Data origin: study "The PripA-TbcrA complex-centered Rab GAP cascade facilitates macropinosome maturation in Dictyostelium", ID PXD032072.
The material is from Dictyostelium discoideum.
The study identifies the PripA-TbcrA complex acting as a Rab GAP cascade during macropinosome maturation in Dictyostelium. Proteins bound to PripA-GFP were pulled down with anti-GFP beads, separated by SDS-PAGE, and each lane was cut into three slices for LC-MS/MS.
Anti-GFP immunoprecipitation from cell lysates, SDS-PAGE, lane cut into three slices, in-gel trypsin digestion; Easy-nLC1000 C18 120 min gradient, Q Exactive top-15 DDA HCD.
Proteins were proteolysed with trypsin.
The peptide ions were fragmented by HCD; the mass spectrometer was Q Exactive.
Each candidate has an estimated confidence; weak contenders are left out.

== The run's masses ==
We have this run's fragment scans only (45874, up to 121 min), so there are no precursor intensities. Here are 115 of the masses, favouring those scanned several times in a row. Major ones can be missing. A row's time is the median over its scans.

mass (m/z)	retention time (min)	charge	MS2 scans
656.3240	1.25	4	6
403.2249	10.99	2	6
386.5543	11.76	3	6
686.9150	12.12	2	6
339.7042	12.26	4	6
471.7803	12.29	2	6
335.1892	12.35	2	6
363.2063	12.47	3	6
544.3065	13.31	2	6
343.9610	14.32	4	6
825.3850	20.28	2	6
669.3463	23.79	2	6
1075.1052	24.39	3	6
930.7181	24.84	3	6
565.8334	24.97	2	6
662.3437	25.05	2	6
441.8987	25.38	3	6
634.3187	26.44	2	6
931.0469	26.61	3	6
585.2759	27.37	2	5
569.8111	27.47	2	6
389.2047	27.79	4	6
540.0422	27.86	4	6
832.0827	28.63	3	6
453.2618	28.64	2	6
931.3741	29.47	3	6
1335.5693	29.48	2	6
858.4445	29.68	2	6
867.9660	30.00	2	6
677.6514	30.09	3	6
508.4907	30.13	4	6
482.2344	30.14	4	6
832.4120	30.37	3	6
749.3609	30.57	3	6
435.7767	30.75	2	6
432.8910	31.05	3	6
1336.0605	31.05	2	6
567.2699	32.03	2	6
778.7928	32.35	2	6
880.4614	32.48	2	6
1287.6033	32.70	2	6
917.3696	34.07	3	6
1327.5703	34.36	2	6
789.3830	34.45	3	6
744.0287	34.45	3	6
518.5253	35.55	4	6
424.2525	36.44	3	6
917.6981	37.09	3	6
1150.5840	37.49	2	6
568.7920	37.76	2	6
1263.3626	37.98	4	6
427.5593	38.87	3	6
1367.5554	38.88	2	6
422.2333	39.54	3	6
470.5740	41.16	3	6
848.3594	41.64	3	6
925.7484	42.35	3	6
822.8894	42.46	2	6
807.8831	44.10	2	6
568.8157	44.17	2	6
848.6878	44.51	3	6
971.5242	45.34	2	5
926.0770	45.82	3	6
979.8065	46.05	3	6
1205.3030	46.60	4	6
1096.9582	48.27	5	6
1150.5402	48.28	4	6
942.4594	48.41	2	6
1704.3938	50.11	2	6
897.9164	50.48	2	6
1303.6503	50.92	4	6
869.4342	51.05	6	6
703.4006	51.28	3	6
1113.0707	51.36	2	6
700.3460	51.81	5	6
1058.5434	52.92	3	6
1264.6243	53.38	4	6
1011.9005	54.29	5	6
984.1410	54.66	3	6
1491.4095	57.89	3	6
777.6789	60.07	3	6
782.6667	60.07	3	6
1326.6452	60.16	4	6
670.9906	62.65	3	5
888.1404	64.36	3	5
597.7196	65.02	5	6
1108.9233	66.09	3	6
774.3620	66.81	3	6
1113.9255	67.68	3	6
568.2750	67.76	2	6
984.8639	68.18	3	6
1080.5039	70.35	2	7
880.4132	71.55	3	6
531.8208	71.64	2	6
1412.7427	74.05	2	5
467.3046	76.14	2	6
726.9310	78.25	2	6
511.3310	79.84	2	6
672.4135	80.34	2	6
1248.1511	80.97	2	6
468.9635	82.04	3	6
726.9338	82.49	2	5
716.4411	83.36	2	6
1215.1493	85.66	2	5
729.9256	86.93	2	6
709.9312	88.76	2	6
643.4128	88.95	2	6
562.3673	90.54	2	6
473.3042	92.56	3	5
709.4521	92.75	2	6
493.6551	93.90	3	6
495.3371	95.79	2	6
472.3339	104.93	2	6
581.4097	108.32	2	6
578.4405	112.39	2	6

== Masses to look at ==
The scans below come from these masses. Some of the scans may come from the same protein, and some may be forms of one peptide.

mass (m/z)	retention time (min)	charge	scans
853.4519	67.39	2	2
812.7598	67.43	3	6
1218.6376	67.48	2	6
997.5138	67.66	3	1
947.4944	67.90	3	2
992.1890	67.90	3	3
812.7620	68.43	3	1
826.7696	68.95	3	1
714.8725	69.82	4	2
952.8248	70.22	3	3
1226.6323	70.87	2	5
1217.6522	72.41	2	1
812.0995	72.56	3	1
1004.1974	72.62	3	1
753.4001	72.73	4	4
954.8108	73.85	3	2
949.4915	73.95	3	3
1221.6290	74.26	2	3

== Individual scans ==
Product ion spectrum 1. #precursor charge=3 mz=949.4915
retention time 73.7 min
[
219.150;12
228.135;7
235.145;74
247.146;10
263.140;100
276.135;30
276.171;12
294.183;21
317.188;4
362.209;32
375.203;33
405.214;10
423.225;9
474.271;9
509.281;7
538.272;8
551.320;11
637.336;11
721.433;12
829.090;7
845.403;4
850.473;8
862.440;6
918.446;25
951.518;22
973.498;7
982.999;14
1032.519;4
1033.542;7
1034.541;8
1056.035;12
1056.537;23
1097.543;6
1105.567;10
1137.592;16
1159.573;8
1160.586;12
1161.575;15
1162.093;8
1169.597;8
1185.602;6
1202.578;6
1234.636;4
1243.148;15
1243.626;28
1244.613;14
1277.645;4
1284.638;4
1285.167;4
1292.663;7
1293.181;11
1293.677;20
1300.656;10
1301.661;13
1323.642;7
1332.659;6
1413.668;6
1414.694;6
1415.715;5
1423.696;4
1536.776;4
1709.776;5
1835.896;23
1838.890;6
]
Peak annotations: none
Candidate: no reliable match

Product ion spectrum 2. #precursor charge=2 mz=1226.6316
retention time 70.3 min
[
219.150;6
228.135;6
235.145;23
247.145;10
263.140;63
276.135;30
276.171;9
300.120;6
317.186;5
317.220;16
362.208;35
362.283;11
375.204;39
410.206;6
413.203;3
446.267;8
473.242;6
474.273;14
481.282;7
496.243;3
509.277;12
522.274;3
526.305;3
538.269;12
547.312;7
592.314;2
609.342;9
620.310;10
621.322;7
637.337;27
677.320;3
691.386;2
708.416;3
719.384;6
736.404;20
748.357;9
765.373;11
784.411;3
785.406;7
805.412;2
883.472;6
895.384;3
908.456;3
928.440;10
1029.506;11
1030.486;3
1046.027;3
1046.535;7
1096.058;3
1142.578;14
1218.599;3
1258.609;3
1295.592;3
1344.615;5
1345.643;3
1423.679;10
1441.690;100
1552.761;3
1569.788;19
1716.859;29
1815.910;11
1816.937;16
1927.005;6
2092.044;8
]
Peak annotations:
* 317.220 = y3 +GLK
* 446.267 = y4 +E
* 547.312 = y5 +T
* 765.373 = y6 +W(+31.99)
* 928.440 = y7 +Y
* 1029.506 = y8 +T
* 1142.578 = y9 +L
* 1344.615 = y11 +SD
* 1441.690 = y12 +P
* 1569.788 = y13 +K
* 785.406 = y13²⁺
* 1716.859 = y14 +F
* 1815.910 = y15 +V
* 908.456 = y15²⁺
* 1046.027 = y17²⁺ +FQ
* 263.140 = b2 +VY
* 362.208 = b3 +V
* 509.277 = b4 +F
* 637.337 = b5 +Q
* 736.404 = b6 +V
* 883.472 = b7 +F
* 748.357 = y6-NH3
* 1423.679 = y12-H2O
* 1552.761 = y13-NH3
* 620.310 = b5-NH3
* 719.384 = b6-NH3
* 235.145 = a2
* 481.282 = a4
* 609.342 = a5
* 219.150 = internal-VF-CO
* 228.135 = internal-QV
* 247.145 = internal-VF
* 276.135 = internal-FQ
* 276.171 = internal-FK
* 300.120 = internal-PSD
* 375.204 = internal-VFQ
* 410.206 = internal-YVF
* 413.203 = internal-PSDL
* 474.273 = internal-VFQV
* 522.274 = internal-FQVF
* 538.269 = internal-YVFQ
* 677.320 = internal-PSDLTY
* 1046.535 = y17²⁺+i
Candidate: VYVFQVFKPSDLTYW(+31.99)TEGLK, probability 0.90

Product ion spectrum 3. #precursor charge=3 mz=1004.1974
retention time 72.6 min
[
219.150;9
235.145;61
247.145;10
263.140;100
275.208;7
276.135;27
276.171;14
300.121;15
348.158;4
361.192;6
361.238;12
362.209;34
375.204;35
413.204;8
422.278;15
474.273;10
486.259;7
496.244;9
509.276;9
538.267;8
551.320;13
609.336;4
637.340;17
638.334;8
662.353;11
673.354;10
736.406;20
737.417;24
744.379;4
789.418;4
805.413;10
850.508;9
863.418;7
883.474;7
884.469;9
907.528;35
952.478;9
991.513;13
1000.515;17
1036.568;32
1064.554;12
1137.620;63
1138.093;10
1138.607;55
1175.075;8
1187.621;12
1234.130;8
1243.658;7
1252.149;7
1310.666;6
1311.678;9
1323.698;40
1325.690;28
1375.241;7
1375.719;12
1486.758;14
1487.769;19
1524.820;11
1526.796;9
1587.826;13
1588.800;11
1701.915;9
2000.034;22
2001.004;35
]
Against scan 2, this peptide measures about 558.32 Da heavier. Shared peaks include that scan's b2, b3, b4, b5, b6 and b7. Moved by the same mass, divided by the ion's charge: that scan's y6 to 1323.698 (y10 here), y7 to 1486.758 (y11 here), y8 to 1587.826 (y12 here), y13²⁺ to 1064.554 (y17²⁺ here), y15²⁺ to 1187.621 (y19²⁺ here).
Peak annotations:
* 275.208 = y2 +KK
* 422.278 = y3 +F
* 551.320 = y4 +E
* 737.417 = y5 +K(+58.01)
* 850.508 = y6 +L
* 907.528 = y7 +G
* 1036.568 = y8 +E
* 1137.620 = y9 +T
* 1323.698 = y10 +W
* 662.353 = y10²⁺
* 1486.758 = y11 +Y
* 1587.826 = y12 +T
* 1000.515 = y16²⁺
* 1064.554 = y17²⁺ +K
* 1138.093 = y18²⁺ +F
* 1187.621 = y19²⁺ +V
* 263.140 = b2 +VY
* 362.209 = b3 +V
* 509.276 = b4 +F
* 637.340 = b5 +Q
* 736.406 = b6 +V
* 883.474 = b7 +F
* 1310.666 = b11
* 1524.820 = b13 +LT
* 991.513 = y16-H2O²⁺
* 235.145 = a2
* 219.150 = internal-VF-CO
* 247.145 = internal-VF
* 276.135 = internal-FQ
* 276.171 = internal-FK
* 300.121 = internal-PSD
* 375.204 = internal-VFQ
* 413.204 = internal-PSDL
* 474.273 = internal-VFQV
* 486.259 = internal-EGLK(+58.01)
* 538.267 = internal-YVFQ
* 1311.678 = b11+i
* 1487.769 = y11+i
Candidate: VYVFQVFKPSDLTYWTEGLK(+58.01)EFKK, probability 0.75

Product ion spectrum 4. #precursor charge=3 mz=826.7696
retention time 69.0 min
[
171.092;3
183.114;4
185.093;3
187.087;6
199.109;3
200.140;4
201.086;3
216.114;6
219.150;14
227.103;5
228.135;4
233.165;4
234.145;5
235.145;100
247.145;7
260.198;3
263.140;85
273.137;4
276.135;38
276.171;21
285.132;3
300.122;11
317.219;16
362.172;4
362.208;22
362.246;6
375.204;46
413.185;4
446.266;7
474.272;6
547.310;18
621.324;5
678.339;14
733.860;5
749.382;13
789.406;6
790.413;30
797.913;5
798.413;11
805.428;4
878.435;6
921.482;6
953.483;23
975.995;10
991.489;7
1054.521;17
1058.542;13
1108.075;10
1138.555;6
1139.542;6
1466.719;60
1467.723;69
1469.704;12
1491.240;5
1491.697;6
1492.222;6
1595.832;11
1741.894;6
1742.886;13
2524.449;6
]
Peak annotations: none
Candidate: not identified

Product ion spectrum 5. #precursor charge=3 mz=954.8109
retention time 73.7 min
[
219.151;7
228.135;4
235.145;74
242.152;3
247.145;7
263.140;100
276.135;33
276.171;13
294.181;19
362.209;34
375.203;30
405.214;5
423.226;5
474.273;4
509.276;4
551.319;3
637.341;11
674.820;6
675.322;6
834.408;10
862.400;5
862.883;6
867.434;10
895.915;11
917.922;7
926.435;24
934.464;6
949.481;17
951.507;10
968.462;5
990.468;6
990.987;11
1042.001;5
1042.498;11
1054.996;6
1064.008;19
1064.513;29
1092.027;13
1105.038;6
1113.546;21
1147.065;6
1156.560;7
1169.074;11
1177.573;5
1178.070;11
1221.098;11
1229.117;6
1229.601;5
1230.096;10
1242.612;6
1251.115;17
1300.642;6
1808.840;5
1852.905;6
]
Compared with scan 2, this peptide measures about 410.16 Da heavier. Shared peaks include that scan's b2, b3, b4 and b5. Shifted by that mass, divided by the ion's charge: that scan's y13²⁺ to 990.468 (y16²⁺ here), y15²⁺ to 1113.546 (y18²⁺ here), y17²⁺ to 1251.115 (y20²⁺ here).
Peak annotations:
* 294.181 = y2 +FK
* 423.226 = y3 +E
* 551.319 = y4 +K
* 951.507 = y8
* 1300.642 = y10 +YW
* 926.435 = y15²⁺
* 990.468 = y16²⁺ +K
* 1064.008 = y17²⁺ +F
* 1113.546 = y18²⁺ +V
* 1177.573 = y19²⁺ +Q
* 1251.115 = y20²⁺ +F
* 834.408 = y20³⁺
* 867.434 = y21³⁺ +V
* 263.140 = b2 +VY
* 362.209 = b3 +V
* 509.276 = b4 +F
* 637.341 = b5 +Q
* 674.820 = b11²⁺
* 1156.560 = b19²⁺
* 276.171 = y2-H2O
* 405.214 = y3-H2O
* 917.922 = y15-NH3²⁺
* 1054.996 = y17-H2O²⁺
* 1105.038 = y18-NH3²⁺
* 1169.074 = y19-NH3²⁺
* 1242.612 = y20-NH3²⁺
* 235.145 = a2
* 219.151 = internal-VF-CO
* 228.135 = internal-QV
* 247.145 = internal-VF
* 276.135 = internal-FQ
* 375.203 = internal-VFQ
* 474.273 = internal-VFQV
* 675.322 = b11²⁺+i
* 1064.513 = y17²⁺+i
* 1178.070 = y19²⁺+i
Candidate: VYVFQVFKPSDLTYWTEGLKEFK with a calcium ion in place of two protons (+37.947 Da); the site is not settled, probability 0.90

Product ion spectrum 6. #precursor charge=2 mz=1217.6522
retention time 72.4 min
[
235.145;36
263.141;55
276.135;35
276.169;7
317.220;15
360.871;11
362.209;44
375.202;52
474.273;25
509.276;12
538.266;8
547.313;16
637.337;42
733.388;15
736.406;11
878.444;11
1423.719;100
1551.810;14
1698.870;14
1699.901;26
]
Peak annotations: none
Candidate: no peptide assigned

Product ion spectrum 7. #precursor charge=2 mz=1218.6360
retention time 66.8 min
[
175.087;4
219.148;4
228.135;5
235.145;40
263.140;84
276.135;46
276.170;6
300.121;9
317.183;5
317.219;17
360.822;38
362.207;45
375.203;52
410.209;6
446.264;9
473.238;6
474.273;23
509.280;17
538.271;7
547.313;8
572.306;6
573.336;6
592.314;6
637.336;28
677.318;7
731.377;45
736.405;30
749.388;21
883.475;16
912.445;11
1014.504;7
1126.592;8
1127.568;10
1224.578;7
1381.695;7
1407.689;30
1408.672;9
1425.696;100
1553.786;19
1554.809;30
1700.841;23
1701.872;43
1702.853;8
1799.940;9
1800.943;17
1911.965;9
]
Relative to scan 2, the neutral mass is about 15.99 Da lighter. Shared peaks include scan 2's b3, b4, b5, b6, b7, y3, y4 and y5. Moved by the same mass: scan 2's y6 to 749.388, y7 to 912.445, y9 to 1126.592, y12 to 1425.696, y13 to 1553.786.
Peak annotations:
* 317.219 = y3 +GLK
* 446.264 = y4 +E
* 547.313 = y5 +T
* 749.388 = y6 +W(+15.99)
* 912.445 = y7 +Y
* 1126.592 = y9 +LT
* 1425.696 = y12 +PSD
* 1553.786 = y13 +K
* 1700.841 = y14 +F
* 1799.940 = y15 +V
* 263.140 = b2 +VY
* 362.207 = b3 +V
* 509.280 = b4 +F
* 637.336 = b5 +Q
* 736.405 = b6 +V
* 883.475 = b7 +F
* 731.377 = y6-H2O
* 1224.578 = y10-NH3
* 1407.689 = y12-H2O
* 1408.672 = y12-NH3
* 235.145 = a2
* 228.135 = internal-QV
* 276.135 = internal-FQ
* 276.170 = internal-FK
* 300.121 = internal-PSD
* 375.203 = internal-VFQ
* 410.209 = internal-YVF
* 474.273 = internal-VFQV
* 538.271 = internal-YVFQ
* 677.318 = internal-PSDLTY
* 1800.943 = y15+i
Candidate: VYVFQVFKPSDLTYW(+15.99)TEGLK, probability 0.90

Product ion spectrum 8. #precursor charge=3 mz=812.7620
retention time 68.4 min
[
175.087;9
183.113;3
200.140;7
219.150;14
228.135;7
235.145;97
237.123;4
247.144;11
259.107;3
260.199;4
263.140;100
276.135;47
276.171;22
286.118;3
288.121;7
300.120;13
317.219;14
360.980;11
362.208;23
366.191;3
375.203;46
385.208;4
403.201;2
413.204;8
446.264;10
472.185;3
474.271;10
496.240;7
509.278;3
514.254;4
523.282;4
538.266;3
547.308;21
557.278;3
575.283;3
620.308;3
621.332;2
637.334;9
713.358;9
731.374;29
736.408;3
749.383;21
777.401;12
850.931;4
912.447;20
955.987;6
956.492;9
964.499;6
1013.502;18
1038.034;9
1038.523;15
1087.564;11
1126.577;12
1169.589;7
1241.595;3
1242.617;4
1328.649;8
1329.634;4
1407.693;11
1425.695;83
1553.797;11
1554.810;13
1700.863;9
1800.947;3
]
Same neutral mass as scan 7, at another charge, but 2 min later. Shared peaks include scan 7's y4, y5, y6, y7, y9, y12, y13 and y14.
Peak annotations:
* 260.199 = y2 +LK
* 317.219 = y3 +G
* 446.264 = y4 +E
* 547.308 = y5 +T
* 749.383 = y6 +W(+15.99)
* 912.447 = y7 +Y
* 1013.502 = y8 +T
* 1126.577 = y9 +L
* 1241.595 = y10 +D
* 1328.649 = y11 +S
* 1425.695 = y12 +P
* 713.358 = y12²⁺
* 1553.797 = y13 +K
* 777.401 = y13²⁺
* 1700.863 = y14 +F
* 850.931 = y14²⁺
* 964.499 = y16²⁺ +QV
* 1038.034 = y17²⁺ +F
* 1087.564 = y18²⁺ +V
* 263.140 = b2 +VY
* 362.208 = b3 +V
* 509.278 = b4 +F
* 637.334 = b5 +Q
* 736.408 = b6 +V
* 731.374 = y6-H2O
* 366.191 = y6-H2O²⁺
* 1407.693 = y12-H2O
* 955.987 = y16-NH3²⁺
* 620.308 = b5-NH3
* 235.145 = a2
* 200.140 = internal-QV-CO
* 219.150 = internal-VF-CO
* 228.135 = internal-QV
* 247.144 = internal-VF
* 276.135 = internal-FQ
* 276.171 = internal-FK
* 288.121 = internal-TEG
* 300.120 = internal-PSD
* 375.203 = internal-VFQ
* 413.204 = internal-PSDL
* 474.271 = internal-VFQV
* 514.254 = internal-PSDLT
* 538.266 = internal-YVFQ
* 956.492 = y16-NH3²⁺+i
* 1554.810 = y13+i
Candidate: VYVFQVFKPSDLTYW(+15.99)TEGLK, probability 0.90

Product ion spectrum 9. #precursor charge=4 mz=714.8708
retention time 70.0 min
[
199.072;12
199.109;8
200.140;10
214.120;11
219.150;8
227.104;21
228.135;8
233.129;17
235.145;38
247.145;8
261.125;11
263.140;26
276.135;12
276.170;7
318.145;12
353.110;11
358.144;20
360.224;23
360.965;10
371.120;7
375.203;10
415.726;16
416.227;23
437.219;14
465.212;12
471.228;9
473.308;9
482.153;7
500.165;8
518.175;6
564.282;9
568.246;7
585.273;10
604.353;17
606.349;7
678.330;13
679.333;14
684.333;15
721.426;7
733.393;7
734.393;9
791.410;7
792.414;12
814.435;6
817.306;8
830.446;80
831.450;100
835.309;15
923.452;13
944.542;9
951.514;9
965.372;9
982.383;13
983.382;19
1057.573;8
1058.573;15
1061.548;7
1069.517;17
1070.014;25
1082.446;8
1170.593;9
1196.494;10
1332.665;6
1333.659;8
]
Peak annotations:
* 721.426 = y6
* 951.514 = y8 +TE
* 923.452 = y15²⁺
* 263.140 = b2 +VY
* 276.170 = y2-H2O
* 235.145 = a2
Candidate: VYVFQVFKPSDLTYW(+31.99)TEGLKEFK, probability 0.40

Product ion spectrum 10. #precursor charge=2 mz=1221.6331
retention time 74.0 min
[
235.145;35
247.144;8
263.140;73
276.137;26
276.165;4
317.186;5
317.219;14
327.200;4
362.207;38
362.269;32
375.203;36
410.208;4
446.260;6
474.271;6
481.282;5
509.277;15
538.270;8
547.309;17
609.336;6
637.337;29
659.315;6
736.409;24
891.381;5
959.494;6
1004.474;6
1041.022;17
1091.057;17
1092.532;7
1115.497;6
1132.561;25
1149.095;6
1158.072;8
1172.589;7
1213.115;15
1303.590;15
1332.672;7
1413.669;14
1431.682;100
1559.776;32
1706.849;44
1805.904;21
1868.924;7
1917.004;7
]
Compared with scan 8, this peptide measures about 5.99 Da heavier. Recurring here: that scan's b2, b3, b4, b5, b6, y3, y4 and y5. Shifted by that mass, divided by the ion's charge: that scan's y12 to 1431.682, y13 to 1559.776, y14 to 1706.849, y17²⁺ to 1041.022.
Peak annotations:
* 317.219 = y3 +GLK
* 446.260 = y4 +E
* 547.309 = y5 +T
* 1431.682 = y12
* 1559.776 = y13 +K
* 1706.849 = y14 +F
* 1805.904 = y15 +V
* 1041.022 = y17²⁺ +FQ
* 263.140 = b2 +VY
* 362.207 = b3 +V
* 509.277 = b4 +F
* 637.337 = b5 +Q
* 736.409 = b6 +V
* 1332.672 = b11
* 1413.669 = y12-H2O
* 235.145 = a2
* 481.282 = a4
* 1213.115 = precursor-NH3²⁺
* 247.144 = internal-VF
* 276.137 = internal-FQ
* 375.203 = internal-VFQ
* 410.208 = internal-YVF
* 474.271 = internal-VFQV
* 538.270 = internal-YVFQ
Candidate: VYVFQVFKPSDLTYWTEGLK with a sodium ion in place of a proton (+21.982 Da); the site is not settled, probability 0.90

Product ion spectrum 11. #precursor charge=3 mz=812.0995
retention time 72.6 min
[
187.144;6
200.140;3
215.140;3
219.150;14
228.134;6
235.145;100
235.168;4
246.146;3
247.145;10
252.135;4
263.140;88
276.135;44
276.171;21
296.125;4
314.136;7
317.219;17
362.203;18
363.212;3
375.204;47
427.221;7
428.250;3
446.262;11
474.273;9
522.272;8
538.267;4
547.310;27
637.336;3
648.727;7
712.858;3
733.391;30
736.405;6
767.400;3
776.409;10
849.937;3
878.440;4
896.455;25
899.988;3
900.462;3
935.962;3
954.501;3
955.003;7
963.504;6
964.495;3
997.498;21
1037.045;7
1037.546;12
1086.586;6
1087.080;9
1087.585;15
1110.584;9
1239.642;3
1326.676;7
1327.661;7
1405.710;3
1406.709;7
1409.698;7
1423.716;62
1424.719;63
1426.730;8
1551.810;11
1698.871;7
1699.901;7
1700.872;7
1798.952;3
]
Peak annotations: none
Candidate: unknown

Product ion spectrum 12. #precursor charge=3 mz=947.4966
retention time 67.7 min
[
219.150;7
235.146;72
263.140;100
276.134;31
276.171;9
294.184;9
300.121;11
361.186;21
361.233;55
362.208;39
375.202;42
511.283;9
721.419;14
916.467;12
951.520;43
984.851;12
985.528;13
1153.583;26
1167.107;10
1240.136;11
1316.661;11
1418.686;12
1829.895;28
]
Peak annotations:
* 294.184 = y2 +FK
* 721.419 = y6
* 951.520 = y8 +TE
* 1153.583 = y9 +W(+15.99)
* 1316.661 = y10 +Y
* 1829.895 = y15
* 1240.136 = y20²⁺
* 263.140 = b2 +VY
* 362.208 = b3 +V
* 276.171 = y2-H2O
* 235.146 = a2
* 276.134 = internal-FQ
* 300.121 = internal-PSD
* 375.202 = internal-VFQ
Candidate: VYVFQVFKPSDLTYW(+15.99)TEGLKEFK, probability 0.40

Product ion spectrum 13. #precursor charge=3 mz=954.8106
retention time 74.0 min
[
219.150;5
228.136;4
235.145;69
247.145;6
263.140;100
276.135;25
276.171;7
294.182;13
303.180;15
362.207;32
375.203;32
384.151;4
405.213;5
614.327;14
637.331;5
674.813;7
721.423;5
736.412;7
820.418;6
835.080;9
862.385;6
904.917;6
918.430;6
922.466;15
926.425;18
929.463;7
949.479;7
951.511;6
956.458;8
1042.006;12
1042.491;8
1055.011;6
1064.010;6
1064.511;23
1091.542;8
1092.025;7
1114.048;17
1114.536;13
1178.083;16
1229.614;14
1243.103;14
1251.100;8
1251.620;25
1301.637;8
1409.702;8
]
Peak annotations:
* 294.182 = y2 +FK
* 721.423 = y6
* 951.511 = y8 +TE
* 926.425 = y15²⁺
* 1064.010 = y17²⁺ +FK
* 1251.100 = y20²⁺ +FQV
* 263.140 = b2 +VY
* 362.207 = b3 +V
* 637.331 = b5 +FQ
* 736.412 = b6 +V
* 674.813 = b11²⁺
* 956.458 = b15²⁺
* 276.171 = y2-H2O
* 405.213 = y3-H2O
* 1055.011 = y17-H2O²⁺
* 235.145 = a2
* 219.150 = internal-VF-CO
* 228.136 = internal-QV
* 247.145 = internal-VF
* 276.135 = internal-FQ
* 375.203 = internal-VFQ
Candidate: VYVFQVFKPSDLTYWTEGLKEFK + a calcium ion in place of two protons (+37.947 Da) (site open), probability 0.40

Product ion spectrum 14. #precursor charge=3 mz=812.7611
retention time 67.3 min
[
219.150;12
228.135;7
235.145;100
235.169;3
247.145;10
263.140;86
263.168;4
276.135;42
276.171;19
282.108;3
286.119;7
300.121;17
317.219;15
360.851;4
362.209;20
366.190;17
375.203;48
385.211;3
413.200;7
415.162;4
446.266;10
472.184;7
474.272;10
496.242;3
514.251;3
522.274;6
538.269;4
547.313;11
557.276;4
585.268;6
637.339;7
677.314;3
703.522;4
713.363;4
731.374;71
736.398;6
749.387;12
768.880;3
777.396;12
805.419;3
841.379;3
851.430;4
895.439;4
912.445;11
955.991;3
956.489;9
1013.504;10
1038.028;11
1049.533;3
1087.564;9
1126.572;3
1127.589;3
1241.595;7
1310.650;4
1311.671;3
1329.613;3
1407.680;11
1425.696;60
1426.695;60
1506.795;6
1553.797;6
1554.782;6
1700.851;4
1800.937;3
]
The same precursor as scan 8. Recurring here: scan 8's y10, y12, y12²⁺, y13, y13²⁺, y14, y17²⁺ and y18²⁺.
Peak annotations:
* 317.219 = y3 +GLK
* 446.266 = y4 +E
* 547.313 = y5 +T
* 749.387 = y6 +W(+15.99)
* 912.445 = y7 +Y
* 1013.504 = y8 +T
* 1126.572 = y9 +L
* 1241.595 = y10 +D
* 1425.696 = y12 +PS
* 713.363 = y12²⁺
* 1553.797 = y13 +K
* 777.396 = y13²⁺
* 1700.851 = y14 +F
* 1038.028 = y17²⁺ +FQV
* 1087.564 = y18²⁺ +V
* 263.140 = b2 +VY
* 362.209 = b3 +V
* 637.339 = b5 +FQ
* 736.398 = b6 +V
* 731.374 = y6-H2O
* 366.190 = y6-H2O²⁺
* 1310.650 = y11-H2O
* 1407.680 = y12-H2O
* 768.880 = y13-NH3²⁺
* 955.991 = y16-NH3²⁺
* 1506.795 = b13-H2O
* 235.145 = a2
* 219.150 = internal-VF-CO
* 228.135 = internal-QV
* 247.145 = internal-VF
* 276.135 = internal-FQ
* 276.171 = internal-FK
* 282.108 = internal-PSD-H2O
* 300.121 = internal-PSD
* 375.203 = internal-VFQ
* 474.272 = internal-VFQV
* 514.251 = internal-PSDLT
* 522.274 = internal-FQVF
* 538.269 = internal-YVFQ
* 677.314 = internal-PSDLTY
* 1426.695 = y12+i
Candidate: VYVFQVFKPSDLTYW(+15.99)TEGLK, probability 0.90

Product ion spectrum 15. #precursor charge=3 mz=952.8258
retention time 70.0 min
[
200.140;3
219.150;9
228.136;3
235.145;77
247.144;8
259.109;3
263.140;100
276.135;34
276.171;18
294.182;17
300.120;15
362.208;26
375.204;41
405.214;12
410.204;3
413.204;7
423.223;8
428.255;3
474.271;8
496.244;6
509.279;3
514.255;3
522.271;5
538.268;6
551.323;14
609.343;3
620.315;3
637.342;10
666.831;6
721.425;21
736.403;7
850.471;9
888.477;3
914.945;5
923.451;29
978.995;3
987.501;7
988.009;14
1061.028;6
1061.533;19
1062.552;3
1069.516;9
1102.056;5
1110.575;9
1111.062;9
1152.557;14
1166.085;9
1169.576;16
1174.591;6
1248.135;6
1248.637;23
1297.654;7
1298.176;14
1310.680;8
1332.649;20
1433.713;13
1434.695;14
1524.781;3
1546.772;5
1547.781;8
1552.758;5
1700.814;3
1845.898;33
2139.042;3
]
Compared with scan 2, this peptide measures about 404.21 Da heavier. Shared peaks include scan 2's b2, b3, b4, b5 and b6. Moved by the same mass: that scan's y3 to 721.425 (y6 here), y4 to 850.471 (y7 here), y6 to 1169.576 (y9 here), y7 to 1332.649 (y10 here), y8 to 1433.713 (y11 here).
Peak annotations:
* 294.182 = y2 +FK
* 423.223 = y3 +E
* 551.323 = y4 +K
* 721.425 = y6 +GL
* 850.471 = y7 +E
* 1169.576 = y9 +W(+31.99)T
* 1332.649 = y10 +Y
* 666.831 = y10²⁺
* 1433.713 = y11 +T
* 1546.772 = y12 +L
* 1845.898 = y15 +PSD
* 923.451 = y15²⁺
* 987.501 = y16²⁺ +K
* 1061.028 = y17²⁺ +F
* 1110.575 = y18²⁺ +V
* 1174.591 = y19²⁺ +Q
* 1248.135 = y20²⁺ +F
* 1297.654 = y21²⁺ +V
* 263.140 = b2 +VY
* 362.208 = b3 +V
* 509.279 = b4 +F
* 637.342 = b5 +Q
* 736.403 = b6 +V
* 1310.680 = b11
* 276.171 = y2-H2O
* 405.214 = y3-H2O
* 1152.557 = y9-NH3
* 914.945 = y15-NH3²⁺
* 978.995 = y16-NH3²⁺
* 1102.056 = y18-NH3²⁺
* 1166.085 = y19-NH3²⁺
* 620.315 = b5-NH3
* 235.145 = a2
* 609.343 = a5
* 200.140 = internal-QV-CO
* 219.150 = internal-VF-CO
* 228.136 = internal-QV
* 247.144 = internal-VF
* 276.135 = internal-FQ
* 300.120 = internal-PSD
* 375.204 = internal-VFQ
* 413.204 = internal-PSDL
* 428.255 = internal-EGLK
* 474.271 = internal-VFQV
* 514.255 = internal-PSDLT
* 522.271 = internal-FQVF
* 538.268 = internal-YVFQ
* 988.009 = y16²⁺+i
* 1547.781 = y12+i
Candidate: VYVFQVFKPSDLTYW(+31.99)TEGLKEFK, probability 0.90

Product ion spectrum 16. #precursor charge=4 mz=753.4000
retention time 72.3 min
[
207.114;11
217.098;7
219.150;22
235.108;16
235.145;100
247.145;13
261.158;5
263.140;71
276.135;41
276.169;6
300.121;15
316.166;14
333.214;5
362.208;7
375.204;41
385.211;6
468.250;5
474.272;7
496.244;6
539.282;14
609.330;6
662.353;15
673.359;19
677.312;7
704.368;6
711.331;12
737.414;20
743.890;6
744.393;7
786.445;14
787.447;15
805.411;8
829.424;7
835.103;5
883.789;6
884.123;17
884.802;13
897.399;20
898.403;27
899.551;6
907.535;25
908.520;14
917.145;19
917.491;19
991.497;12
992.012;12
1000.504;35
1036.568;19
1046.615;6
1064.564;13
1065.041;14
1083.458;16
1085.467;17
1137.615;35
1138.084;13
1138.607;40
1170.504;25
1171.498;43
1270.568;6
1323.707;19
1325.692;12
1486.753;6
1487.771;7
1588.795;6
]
Against scan 5, this peptide measures about 148.16 Da heavier. Recurring here: scan 5's b2 and b3. Shifted by that mass, divided by the ion's charge: scan 5's y15²⁺ to 1000.504 (y16²⁺ here), y16²⁺ to 1064.564 (y17²⁺ here), y17²⁺ to 1138.084 (y18²⁺ here), y20³⁺ to 883.789 (y21³⁺ here).
Peak annotations:
* 333.214 = y2 +K(+58.01)K
* 609.330 = y4 +EF
* 737.414 = y5 +K
* 907.535 = y7 +GL
* 1036.568 = y8 +E
* 1137.615 = y9 +T
* 1323.707 = y10 +W
* 662.353 = y10²⁺
* 1486.753 = y11 +Y
* 743.890 = y11²⁺
* 1000.504 = y16²⁺
* 1064.564 = y17²⁺ +K
* 1138.084 = y18²⁺ +F
* 883.789 = y21³⁺ +FQV
* 263.140 = b2 +VY
* 362.208 = b3 +V
* 991.497 = y16-H2O²⁺
* 235.145 = a2
* 300.121 = internal-PSD
* 375.204 = internal-VFQ
* 474.272 = internal-VFQV
* 677.312 = internal-PSDLTY
* 744.393 = y11²⁺+i
* 884.123 = y21³⁺+i
Candidate: VYVFQVFKPSDLTYWTEGLKEFK(+58.01)K, probability 0.70 / VYVFQVFKPSDLTYWTEGLKEFKK(+58.01), probability 0.05

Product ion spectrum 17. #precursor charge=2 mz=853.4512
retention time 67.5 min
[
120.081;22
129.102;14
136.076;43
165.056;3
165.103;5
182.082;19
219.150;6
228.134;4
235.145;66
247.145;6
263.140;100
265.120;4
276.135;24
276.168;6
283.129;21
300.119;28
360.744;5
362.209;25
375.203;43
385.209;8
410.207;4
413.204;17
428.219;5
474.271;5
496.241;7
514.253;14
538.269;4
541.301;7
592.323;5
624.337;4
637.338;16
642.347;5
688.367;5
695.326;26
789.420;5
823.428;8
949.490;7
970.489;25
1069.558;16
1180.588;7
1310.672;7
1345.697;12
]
Relative to scan 7, this peptide measures about 730.37 Da lighter. Recurring here: scan 7's b2, b3 and b5. Shifted by that mass: scan 7's y7 to 182.082 (y1 here), y12 to 695.326 (y6 here), y13 to 823.428 (y7 here), y14 to 970.489 (y8 here), y15 to 1069.558 (y9 here).
Peak annotations:
* 182.082 = y1 +Y
* 283.129 = y2 +T
* 695.326 = y6
* 823.428 = y7 +K
* 970.489 = y8 +F
* 1069.558 = y9 +V
* 263.140 = b2 +VY
* 362.209 = b3 +V
* 637.338 = b5 +FQ
* 1310.672 = b11
* 265.120 = y2-H2O
* 1180.588 = y10-NH3
* 235.145 = a2
* 219.150 = internal-VF-CO
* 228.134 = internal-QV
* 247.145 = internal-VF
* 276.135 = internal-FQ
* 300.119 = internal-PSD
* 375.203 = internal-VFQ
* 410.207 = internal-YVF
* 413.204 = internal-PSDL
* 474.271 = internal-VFQV
* 514.253 = internal-PSDLT
* 538.269 = internal-YVFQ
* 120.081 = imm(F)
* 136.076 = imm(Y)
Candidate: VYVFQVFKPSDLTY, probability 0.99

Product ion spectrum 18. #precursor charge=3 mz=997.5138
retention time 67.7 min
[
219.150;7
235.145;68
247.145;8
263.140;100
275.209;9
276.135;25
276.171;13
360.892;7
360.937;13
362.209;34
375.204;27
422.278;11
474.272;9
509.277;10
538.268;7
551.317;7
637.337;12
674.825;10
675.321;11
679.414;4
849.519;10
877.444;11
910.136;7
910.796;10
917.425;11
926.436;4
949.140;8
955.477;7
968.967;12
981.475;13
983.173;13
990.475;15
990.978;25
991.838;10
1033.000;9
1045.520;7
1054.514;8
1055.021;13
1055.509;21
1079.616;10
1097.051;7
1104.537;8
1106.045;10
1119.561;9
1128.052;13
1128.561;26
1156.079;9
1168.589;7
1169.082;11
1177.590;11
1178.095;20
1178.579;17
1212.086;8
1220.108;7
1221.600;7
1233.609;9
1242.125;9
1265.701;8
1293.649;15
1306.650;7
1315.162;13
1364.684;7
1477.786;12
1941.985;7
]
Compared with scan 5, this peptide measures about 128.11 Da heavier. The peaks in common include scan 5's b2, b3, b4, b5 and b11²⁺. Shifted by that mass, divided by the ion's charge: scan 5's y4 to 679.414 (y5 here), y8 to 1079.616 (y9 here), y15²⁺ to 990.475 (y16²⁺ here), y16²⁺ to 1054.514 (y17²⁺ here), y17²⁺ to 1128.052 (y18²⁺ here).
Peak annotations:
* 275.209 = y2 +KK
* 422.278 = y3 +F
* 551.317 = y4 +E
* 679.414 = y5 +K
* 849.519 = y7 +GL
* 1079.616 = y9 +TE
* 1265.701 = y10 +W
* 990.475 = y16²⁺
* 1054.514 = y17²⁺ +K
* 1128.052 = y18²⁺ +F
* 1177.590 = y19²⁺ +V
* 1315.162 = y21²⁺ +FQ
* 1364.684 = y22²⁺ +V
* 910.136 = y22³⁺
* 263.140 = b2 +VY
* 362.209 = b3 +V
* 509.277 = b4 +F
* 637.337 = b5 +Q
* 674.825 = b11²⁺
* 981.475 = y16-H2O²⁺
* 1045.520 = y17-H2O²⁺
* 1119.561 = y18-NH3²⁺
* 1168.589 = y19-H2O²⁺
* 1169.082 = y19-NH3²⁺
* 1306.650 = y21-NH3²⁺
* 1212.086 = b20-NH3²⁺
* 235.145 = a2
* 991.838 = precursor-NH3³⁺
* 219.150 = internal-VF-CO
* 247.145 = internal-VF
* 276.135 = internal-FQ
* 276.171 = internal-FK
* 375.204 = internal-VFQ
* 474.272 = internal-VFQV
* 538.268 = internal-YVFQ
* 675.321 = b11²⁺+i
* 990.978 = y16²⁺+i
* 1055.021 = y17²⁺+i
* 1128.561 = y18²⁺+i
* 1178.095 = y19²⁺+i
Candidate: VYVFQVFKPSDLTYWTEGLKEFKK, carrying a calcium ion in place of two protons (+37.947 Da) at an undetermined site, probability 0.90

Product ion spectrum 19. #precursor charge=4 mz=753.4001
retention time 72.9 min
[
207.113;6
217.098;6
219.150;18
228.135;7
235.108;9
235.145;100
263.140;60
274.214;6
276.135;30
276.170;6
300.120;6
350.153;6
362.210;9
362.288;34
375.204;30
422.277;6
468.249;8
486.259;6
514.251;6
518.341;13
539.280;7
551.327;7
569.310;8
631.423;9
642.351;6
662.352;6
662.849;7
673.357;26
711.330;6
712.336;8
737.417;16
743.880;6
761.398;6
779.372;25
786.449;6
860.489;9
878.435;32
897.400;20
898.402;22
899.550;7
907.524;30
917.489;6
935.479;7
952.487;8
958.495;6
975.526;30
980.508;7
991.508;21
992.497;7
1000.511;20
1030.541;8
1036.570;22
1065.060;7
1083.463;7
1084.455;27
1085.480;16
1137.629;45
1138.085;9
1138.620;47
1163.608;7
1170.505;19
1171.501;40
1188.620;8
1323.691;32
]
Relative to scan 18, the neutral mass is about 20.05 Da heavier. Recurring here: scan 18's b2, b3, y3 and y4. Shifted by that mass, divided by the ion's charge: scan 18's y16²⁺ to 1000.511, y18²⁺ to 1138.085.
Peak annotations:
* 422.277 = y3 +FKK
* 551.327 = y4 +E
* 737.417 = y5 +K(+58.01)
* 907.524 = y7 +GL
* 1036.570 = y8 +E
* 1137.629 = y9 +T
* 569.310 = y9²⁺
* 1323.691 = y10 +W
* 662.352 = y10²⁺
* 743.880 = y11²⁺ +Y
* 1000.511 = y16²⁺
* 1138.085 = y18²⁺ +FK
* 263.140 = b2 +VY
* 362.210 = b3 +V
* 991.508 = y16-H2O²⁺
* 235.145 = a2
* 300.120 = internal-PSD
* 375.204 = internal-VFQ
* 486.259 = internal-EGLK(+58.01)
* 514.251 = internal-PSDLT
* 662.849 = y10²⁺+i
Candidate: VYVFQVFKPSDLTYWTEGLK(+58.01)EFKK, probability 0.75

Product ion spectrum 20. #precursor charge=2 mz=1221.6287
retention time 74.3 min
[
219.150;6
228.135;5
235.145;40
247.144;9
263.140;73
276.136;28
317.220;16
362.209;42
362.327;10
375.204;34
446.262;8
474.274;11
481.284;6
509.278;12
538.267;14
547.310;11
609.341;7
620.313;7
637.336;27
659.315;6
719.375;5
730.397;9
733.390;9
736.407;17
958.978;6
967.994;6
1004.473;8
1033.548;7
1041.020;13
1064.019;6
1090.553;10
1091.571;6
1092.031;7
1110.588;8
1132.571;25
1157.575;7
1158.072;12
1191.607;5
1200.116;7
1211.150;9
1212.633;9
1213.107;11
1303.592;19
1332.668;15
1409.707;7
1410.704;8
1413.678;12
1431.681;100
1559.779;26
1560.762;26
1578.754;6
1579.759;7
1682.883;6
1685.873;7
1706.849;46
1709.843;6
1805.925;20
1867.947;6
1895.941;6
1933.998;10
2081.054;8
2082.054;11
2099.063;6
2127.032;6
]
The same precursor as scan 10 and at about the same time. The peaks in common include that scan's y3, y4, y5, y12, y13, y14, y15 and y17²⁺.
Peak annotations:
* 317.220 = y3 +GLK
* 446.262 = y4 +E
* 547.310 = y5 +T
* 733.390 = y6 +W
* 1110.588 = y9 +LTY
* 1431.681 = y12 +PSD(+21.98)
* 1559.779 = y13 +K
* 1706.849 = y14 +F
* 1805.925 = y15 +V
* 2081.054 = y17 +FQ
* 1041.020 = y17²⁺
* 1090.553 = y18²⁺ +V
* 263.140 = b2 +VY
* 362.209 = b3 +V
* 509.278 = b4 +F
* 637.336 = b5 +Q
* 736.407 = b6 +V
* 1332.668 = b11
* 1895.941 = b15
* 1092.031 = b18²⁺ +TEG
* 1413.678 = y12-H2O
* 958.978 = y16-NH3²⁺
* 620.313 = b5-NH3
* 719.375 = b6-NH3
* 235.145 = a2
* 481.284 = a4
* 609.341 = a5
* 1867.947 = a15
* 1213.107 = precursor-NH3²⁺
* 219.150 = internal-VF-CO
* 228.135 = internal-QV
* 247.144 = internal-VF
* 276.136 = internal-FQ
* 375.204 = internal-VFQ
* 474.274 = internal-VFQV
* 538.267 = internal-YVFQ
* 2082.054 = y17+i
Candidate: VYVFQVFKPSDLTYWTEGLK with a sodium ion in place of a proton (+21.982 Da) (unlocalised), probability 0.90

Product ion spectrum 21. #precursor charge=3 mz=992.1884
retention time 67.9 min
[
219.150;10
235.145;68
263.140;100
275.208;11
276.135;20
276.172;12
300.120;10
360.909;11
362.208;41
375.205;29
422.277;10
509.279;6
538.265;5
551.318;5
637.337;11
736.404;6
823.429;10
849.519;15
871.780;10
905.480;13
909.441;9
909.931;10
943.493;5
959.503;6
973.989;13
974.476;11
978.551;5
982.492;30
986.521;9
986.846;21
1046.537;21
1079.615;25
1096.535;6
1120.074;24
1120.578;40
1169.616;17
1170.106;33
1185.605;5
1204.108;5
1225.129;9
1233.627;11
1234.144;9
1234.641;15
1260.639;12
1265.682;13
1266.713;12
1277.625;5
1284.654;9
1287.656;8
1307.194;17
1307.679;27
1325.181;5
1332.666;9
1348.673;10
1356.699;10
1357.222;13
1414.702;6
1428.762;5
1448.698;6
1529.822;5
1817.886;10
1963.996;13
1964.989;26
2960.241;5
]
Relative to scan 10, the neutral mass is about 532.29 Da heavier. Recurring here: scan 10's b2, b3, b4, b5, b6 and b11. Shifted by that mass, divided by the ion's charge: scan 10's y3 to 849.519 (y7 here), y4 to 978.551 (y8 here), y5 to 1079.615 (y9 here), y12 to 1963.996 (y16 here), y17²⁺ to 1307.194 (y21²⁺ here).
Peak annotations:
* 275.208 = y2 +KK
* 422.277 = y3 +F
* 551.318 = y4 +E
* 849.519 = y7 +GLK
* 978.551 = y8 +E
* 1079.615 = y9 +T
* 1265.682 = y10 +W
* 1428.762 = y11 +Y
* 1529.822 = y12 +T
* 1963.996 = y16
* 982.492 = y16²⁺
* 1046.537 = y17²⁺ +K
* 1120.074 = y18²⁺ +F
* 1169.616 = y19²⁺ +V
* 1233.627 = y20²⁺ +Q
* 1307.194 = y21²⁺ +F
* 871.780 = y21³⁺
* 1356.699 = y22²⁺ +V
* 263.140 = b2 +VY
* 362.208 = b3 +V
* 509.279 = b4 +F
* 637.337 = b5 +Q
* 736.404 = b6 +V
* 1332.666 = b11
* 1414.702 = b23²⁺
* 973.989 = y16-NH3²⁺
* 1225.129 = y20-NH3²⁺
* 1204.108 = b20-NH3²⁺
* 235.145 = a2
* 986.521 = precursor-NH3³⁺
* 276.135 = internal-FQ
* 276.172 = internal-FK
* 375.205 = internal-VFQ
* 538.265 = internal-YVFQ
* 1120.578 = y18²⁺+i
* 1964.989 = y16+i
Candidate: VYVFQVFKPSDLTYWTEGLKEFKK plus a sodium ion in place of a proton (+21.982 Da), site not determined, probability 0.90

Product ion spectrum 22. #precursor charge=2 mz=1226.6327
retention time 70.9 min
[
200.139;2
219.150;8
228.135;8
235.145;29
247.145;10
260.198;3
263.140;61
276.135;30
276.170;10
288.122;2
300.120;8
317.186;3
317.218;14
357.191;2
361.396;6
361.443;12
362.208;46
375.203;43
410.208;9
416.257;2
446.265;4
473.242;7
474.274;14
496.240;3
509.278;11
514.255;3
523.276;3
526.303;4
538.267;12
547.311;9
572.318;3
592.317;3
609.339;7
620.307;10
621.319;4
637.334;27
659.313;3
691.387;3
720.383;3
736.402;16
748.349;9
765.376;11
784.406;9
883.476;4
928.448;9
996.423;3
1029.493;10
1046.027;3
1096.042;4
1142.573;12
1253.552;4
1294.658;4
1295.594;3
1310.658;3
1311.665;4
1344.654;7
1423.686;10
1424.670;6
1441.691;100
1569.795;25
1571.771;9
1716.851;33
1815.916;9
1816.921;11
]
Same precursor as scan 2. Shared peaks include scan 2's y7, y8, y9, y12, y13, y14, y15 and y17²⁺.
Peak annotations:
* 260.198 = y2 +LK
* 317.218 = y3 +G
* 446.265 = y4 +E
* 547.311 = y5 +T
* 765.376 = y6 +W(+31.99)
* 928.448 = y7 +Y
* 1029.493 = y8 +T
* 1142.573 = y9 +L
* 1344.654 = y11 +SD
* 1441.691 = y12 +P
* 1569.795 = y13 +K
* 1716.851 = y14 +F
* 1815.916 = y15 +V
* 1046.027 = y17²⁺ +FQ
* 263.140 = b2 +VY
* 362.208 = b3 +V
* 509.278 = b4 +F
* 637.334 = b5 +Q
* 736.402 = b6 +V
* 883.476 = b7 +F
* 748.349 = y6-NH3
* 1423.686 = y12-H2O
* 1424.670 = y12-NH3
* 620.307 = b5-NH3
* 235.145 = a2
* 609.339 = a5
* 200.139 = internal-QV-CO
* 219.150 = internal-VF-CO
* 228.135 = internal-QV
* 247.145 = internal-VF
* 276.135 = internal-FQ
* 276.170 = internal-FK
* 288.122 = internal-TEG
* 300.120 = internal-PSD
* 375.203 = internal-VFQ
* 410.208 = internal-YVF
* 474.274 = internal-VFQV
* 514.255 = internal-PSDLT
* 538.267 = internal-YVFQ
* 1816.921 = y15+i
Candidate: VYVFQVFKPSDLTYW(+31.99)TEGLK, probability 0.90

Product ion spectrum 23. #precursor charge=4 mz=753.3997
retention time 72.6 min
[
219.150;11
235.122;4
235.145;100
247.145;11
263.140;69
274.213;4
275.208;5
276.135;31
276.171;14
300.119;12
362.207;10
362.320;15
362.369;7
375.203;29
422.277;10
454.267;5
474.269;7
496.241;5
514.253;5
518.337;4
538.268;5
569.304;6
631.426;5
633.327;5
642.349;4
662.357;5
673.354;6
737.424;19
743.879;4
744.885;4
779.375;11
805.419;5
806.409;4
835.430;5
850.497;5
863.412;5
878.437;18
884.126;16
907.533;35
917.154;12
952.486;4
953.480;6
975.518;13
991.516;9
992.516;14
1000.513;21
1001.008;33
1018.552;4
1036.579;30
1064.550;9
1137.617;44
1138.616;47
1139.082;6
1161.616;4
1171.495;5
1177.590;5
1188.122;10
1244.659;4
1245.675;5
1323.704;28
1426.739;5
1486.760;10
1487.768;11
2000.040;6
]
Compared with scan 18, the neutral mass is about 20.05 Da heavier. The peaks in common include scan 18's b2, b3, y2 and y3. Shifted by that mass, divided by the ion's charge: that scan's y16²⁺ to 1000.513, y17²⁺ to 1064.550.
Peak annotations:
* 275.208 = y2 +KK
* 422.277 = y3 +F
* 737.424 = y5 +K(+58.01)E
* 850.497 = y6 +L
* 907.533 = y7 +G
* 454.267 = y7²⁺
* 1036.579 = y8 +E
* 1137.617 = y9 +T
* 569.304 = y9²⁺
* 1323.704 = y10 +W
* 662.357 = y10²⁺
* 1486.760 = y11 +Y
* 743.879 = y11²⁺
* 2000.040 = y16
* 1000.513 = y16²⁺
* 1064.550 = y17²⁺ +K
* 263.140 = b2 +VY
* 362.207 = b3 +V
* 1018.552 = y8-H2O
* 991.516 = y16-H2O²⁺
* 835.430 = b14-H2O²⁺
* 235.145 = a2
* 219.150 = internal-VF-CO
* 247.145 = internal-VF
* 276.135 = internal-FQ
* 276.171 = internal-FK
* 300.119 = internal-PSD
* 375.203 = internal-VFQ
* 474.269 = internal-VFQV
* 514.253 = internal-PSDLT
* 538.268 = internal-YVFQ
* 1001.008 = y16²⁺+i
* 1138.616 = y9+i
* 1487.768 = y11+i
Candidate: VYVFQVFKPSDLTYWTEGLK(+58.01)EFKK, probability 0.70

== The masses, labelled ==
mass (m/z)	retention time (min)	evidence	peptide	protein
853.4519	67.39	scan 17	VYVFQVFKPSDLTY	DDB_G0275795
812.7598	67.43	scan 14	VYVFQVFKPSDLTYW(+15.99)TEGLK	DDB_G0275795
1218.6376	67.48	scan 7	VYVFQVFKPSDLTYW(+15.99)TEGLK	DDB_G0275795
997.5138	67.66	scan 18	VYVFQVFKPSDLTYWTEGLKEFKK with a calcium ion in place of two protons (+37.947 Da); the site is not settled	DDB_G0275795
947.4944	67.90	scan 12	VYVFQVFKPSDLTYW(+15.99)TEGLKEFK (only a guess)	DDB_G0275795, if the peptide is right
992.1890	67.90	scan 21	VYVFQVFKPSDLTYWTEGLKEFKK + a sodium ion in place of a proton (+21.982 Da) (site open)	DDB_G0275795
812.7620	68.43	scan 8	VYVFQVFKPSDLTYW(+15.99)TEGLK	DDB_G0275795
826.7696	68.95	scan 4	unlabelled	-
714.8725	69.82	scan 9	VYVFQVFKPSDLTYW(+31.99)TEGLKEFK (only a guess)	DDB_G0275795, if the peptide is right
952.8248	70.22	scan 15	VYVFQVFKPSDLTYW(+31.99)TEGLKEFK	DDB_G0275795
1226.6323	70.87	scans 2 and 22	VYVFQVFKPSDLTYW(+31.99)TEGLK	DDB_G0275795
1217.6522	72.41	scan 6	unlabelled	-
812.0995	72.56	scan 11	unlabelled	-
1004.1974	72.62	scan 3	VYVFQVFKPSDLTYWTEGLK(+58.01)EFKK (uncertain)	DDB_G0275795, if the peptide is right
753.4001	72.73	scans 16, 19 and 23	VYVFQVFKPSDLTYWTEGLK(+58.01)EFKK (uncertain)	DDB_G0275795, if the peptide is right
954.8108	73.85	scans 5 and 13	VYVFQVFKPSDLTYWTEGLKEFK with a calcium ion in place of two protons (+37.947 Da) (unlocalised)	DDB_G0275795
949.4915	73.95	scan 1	unlabelled	-
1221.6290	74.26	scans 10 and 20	VYVFQVFKPSDLTYWTEGLK + a sodium ion in place of a proton (+21.982 Da) (site open)	DDB_G0275795

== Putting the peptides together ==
- Scans 2, 5, 7, 8, 10, 14, 15, 17, 18, 20, 21 and 22: 4 peptides of PH domain-containing protein DDB_G0275795 (DDB_G0275795, Q1ZXL0). These scans cover residues 193-216 of its 808 residues. Scans 3, 9, 12, 13, 16, 19 and 23 may belong here too.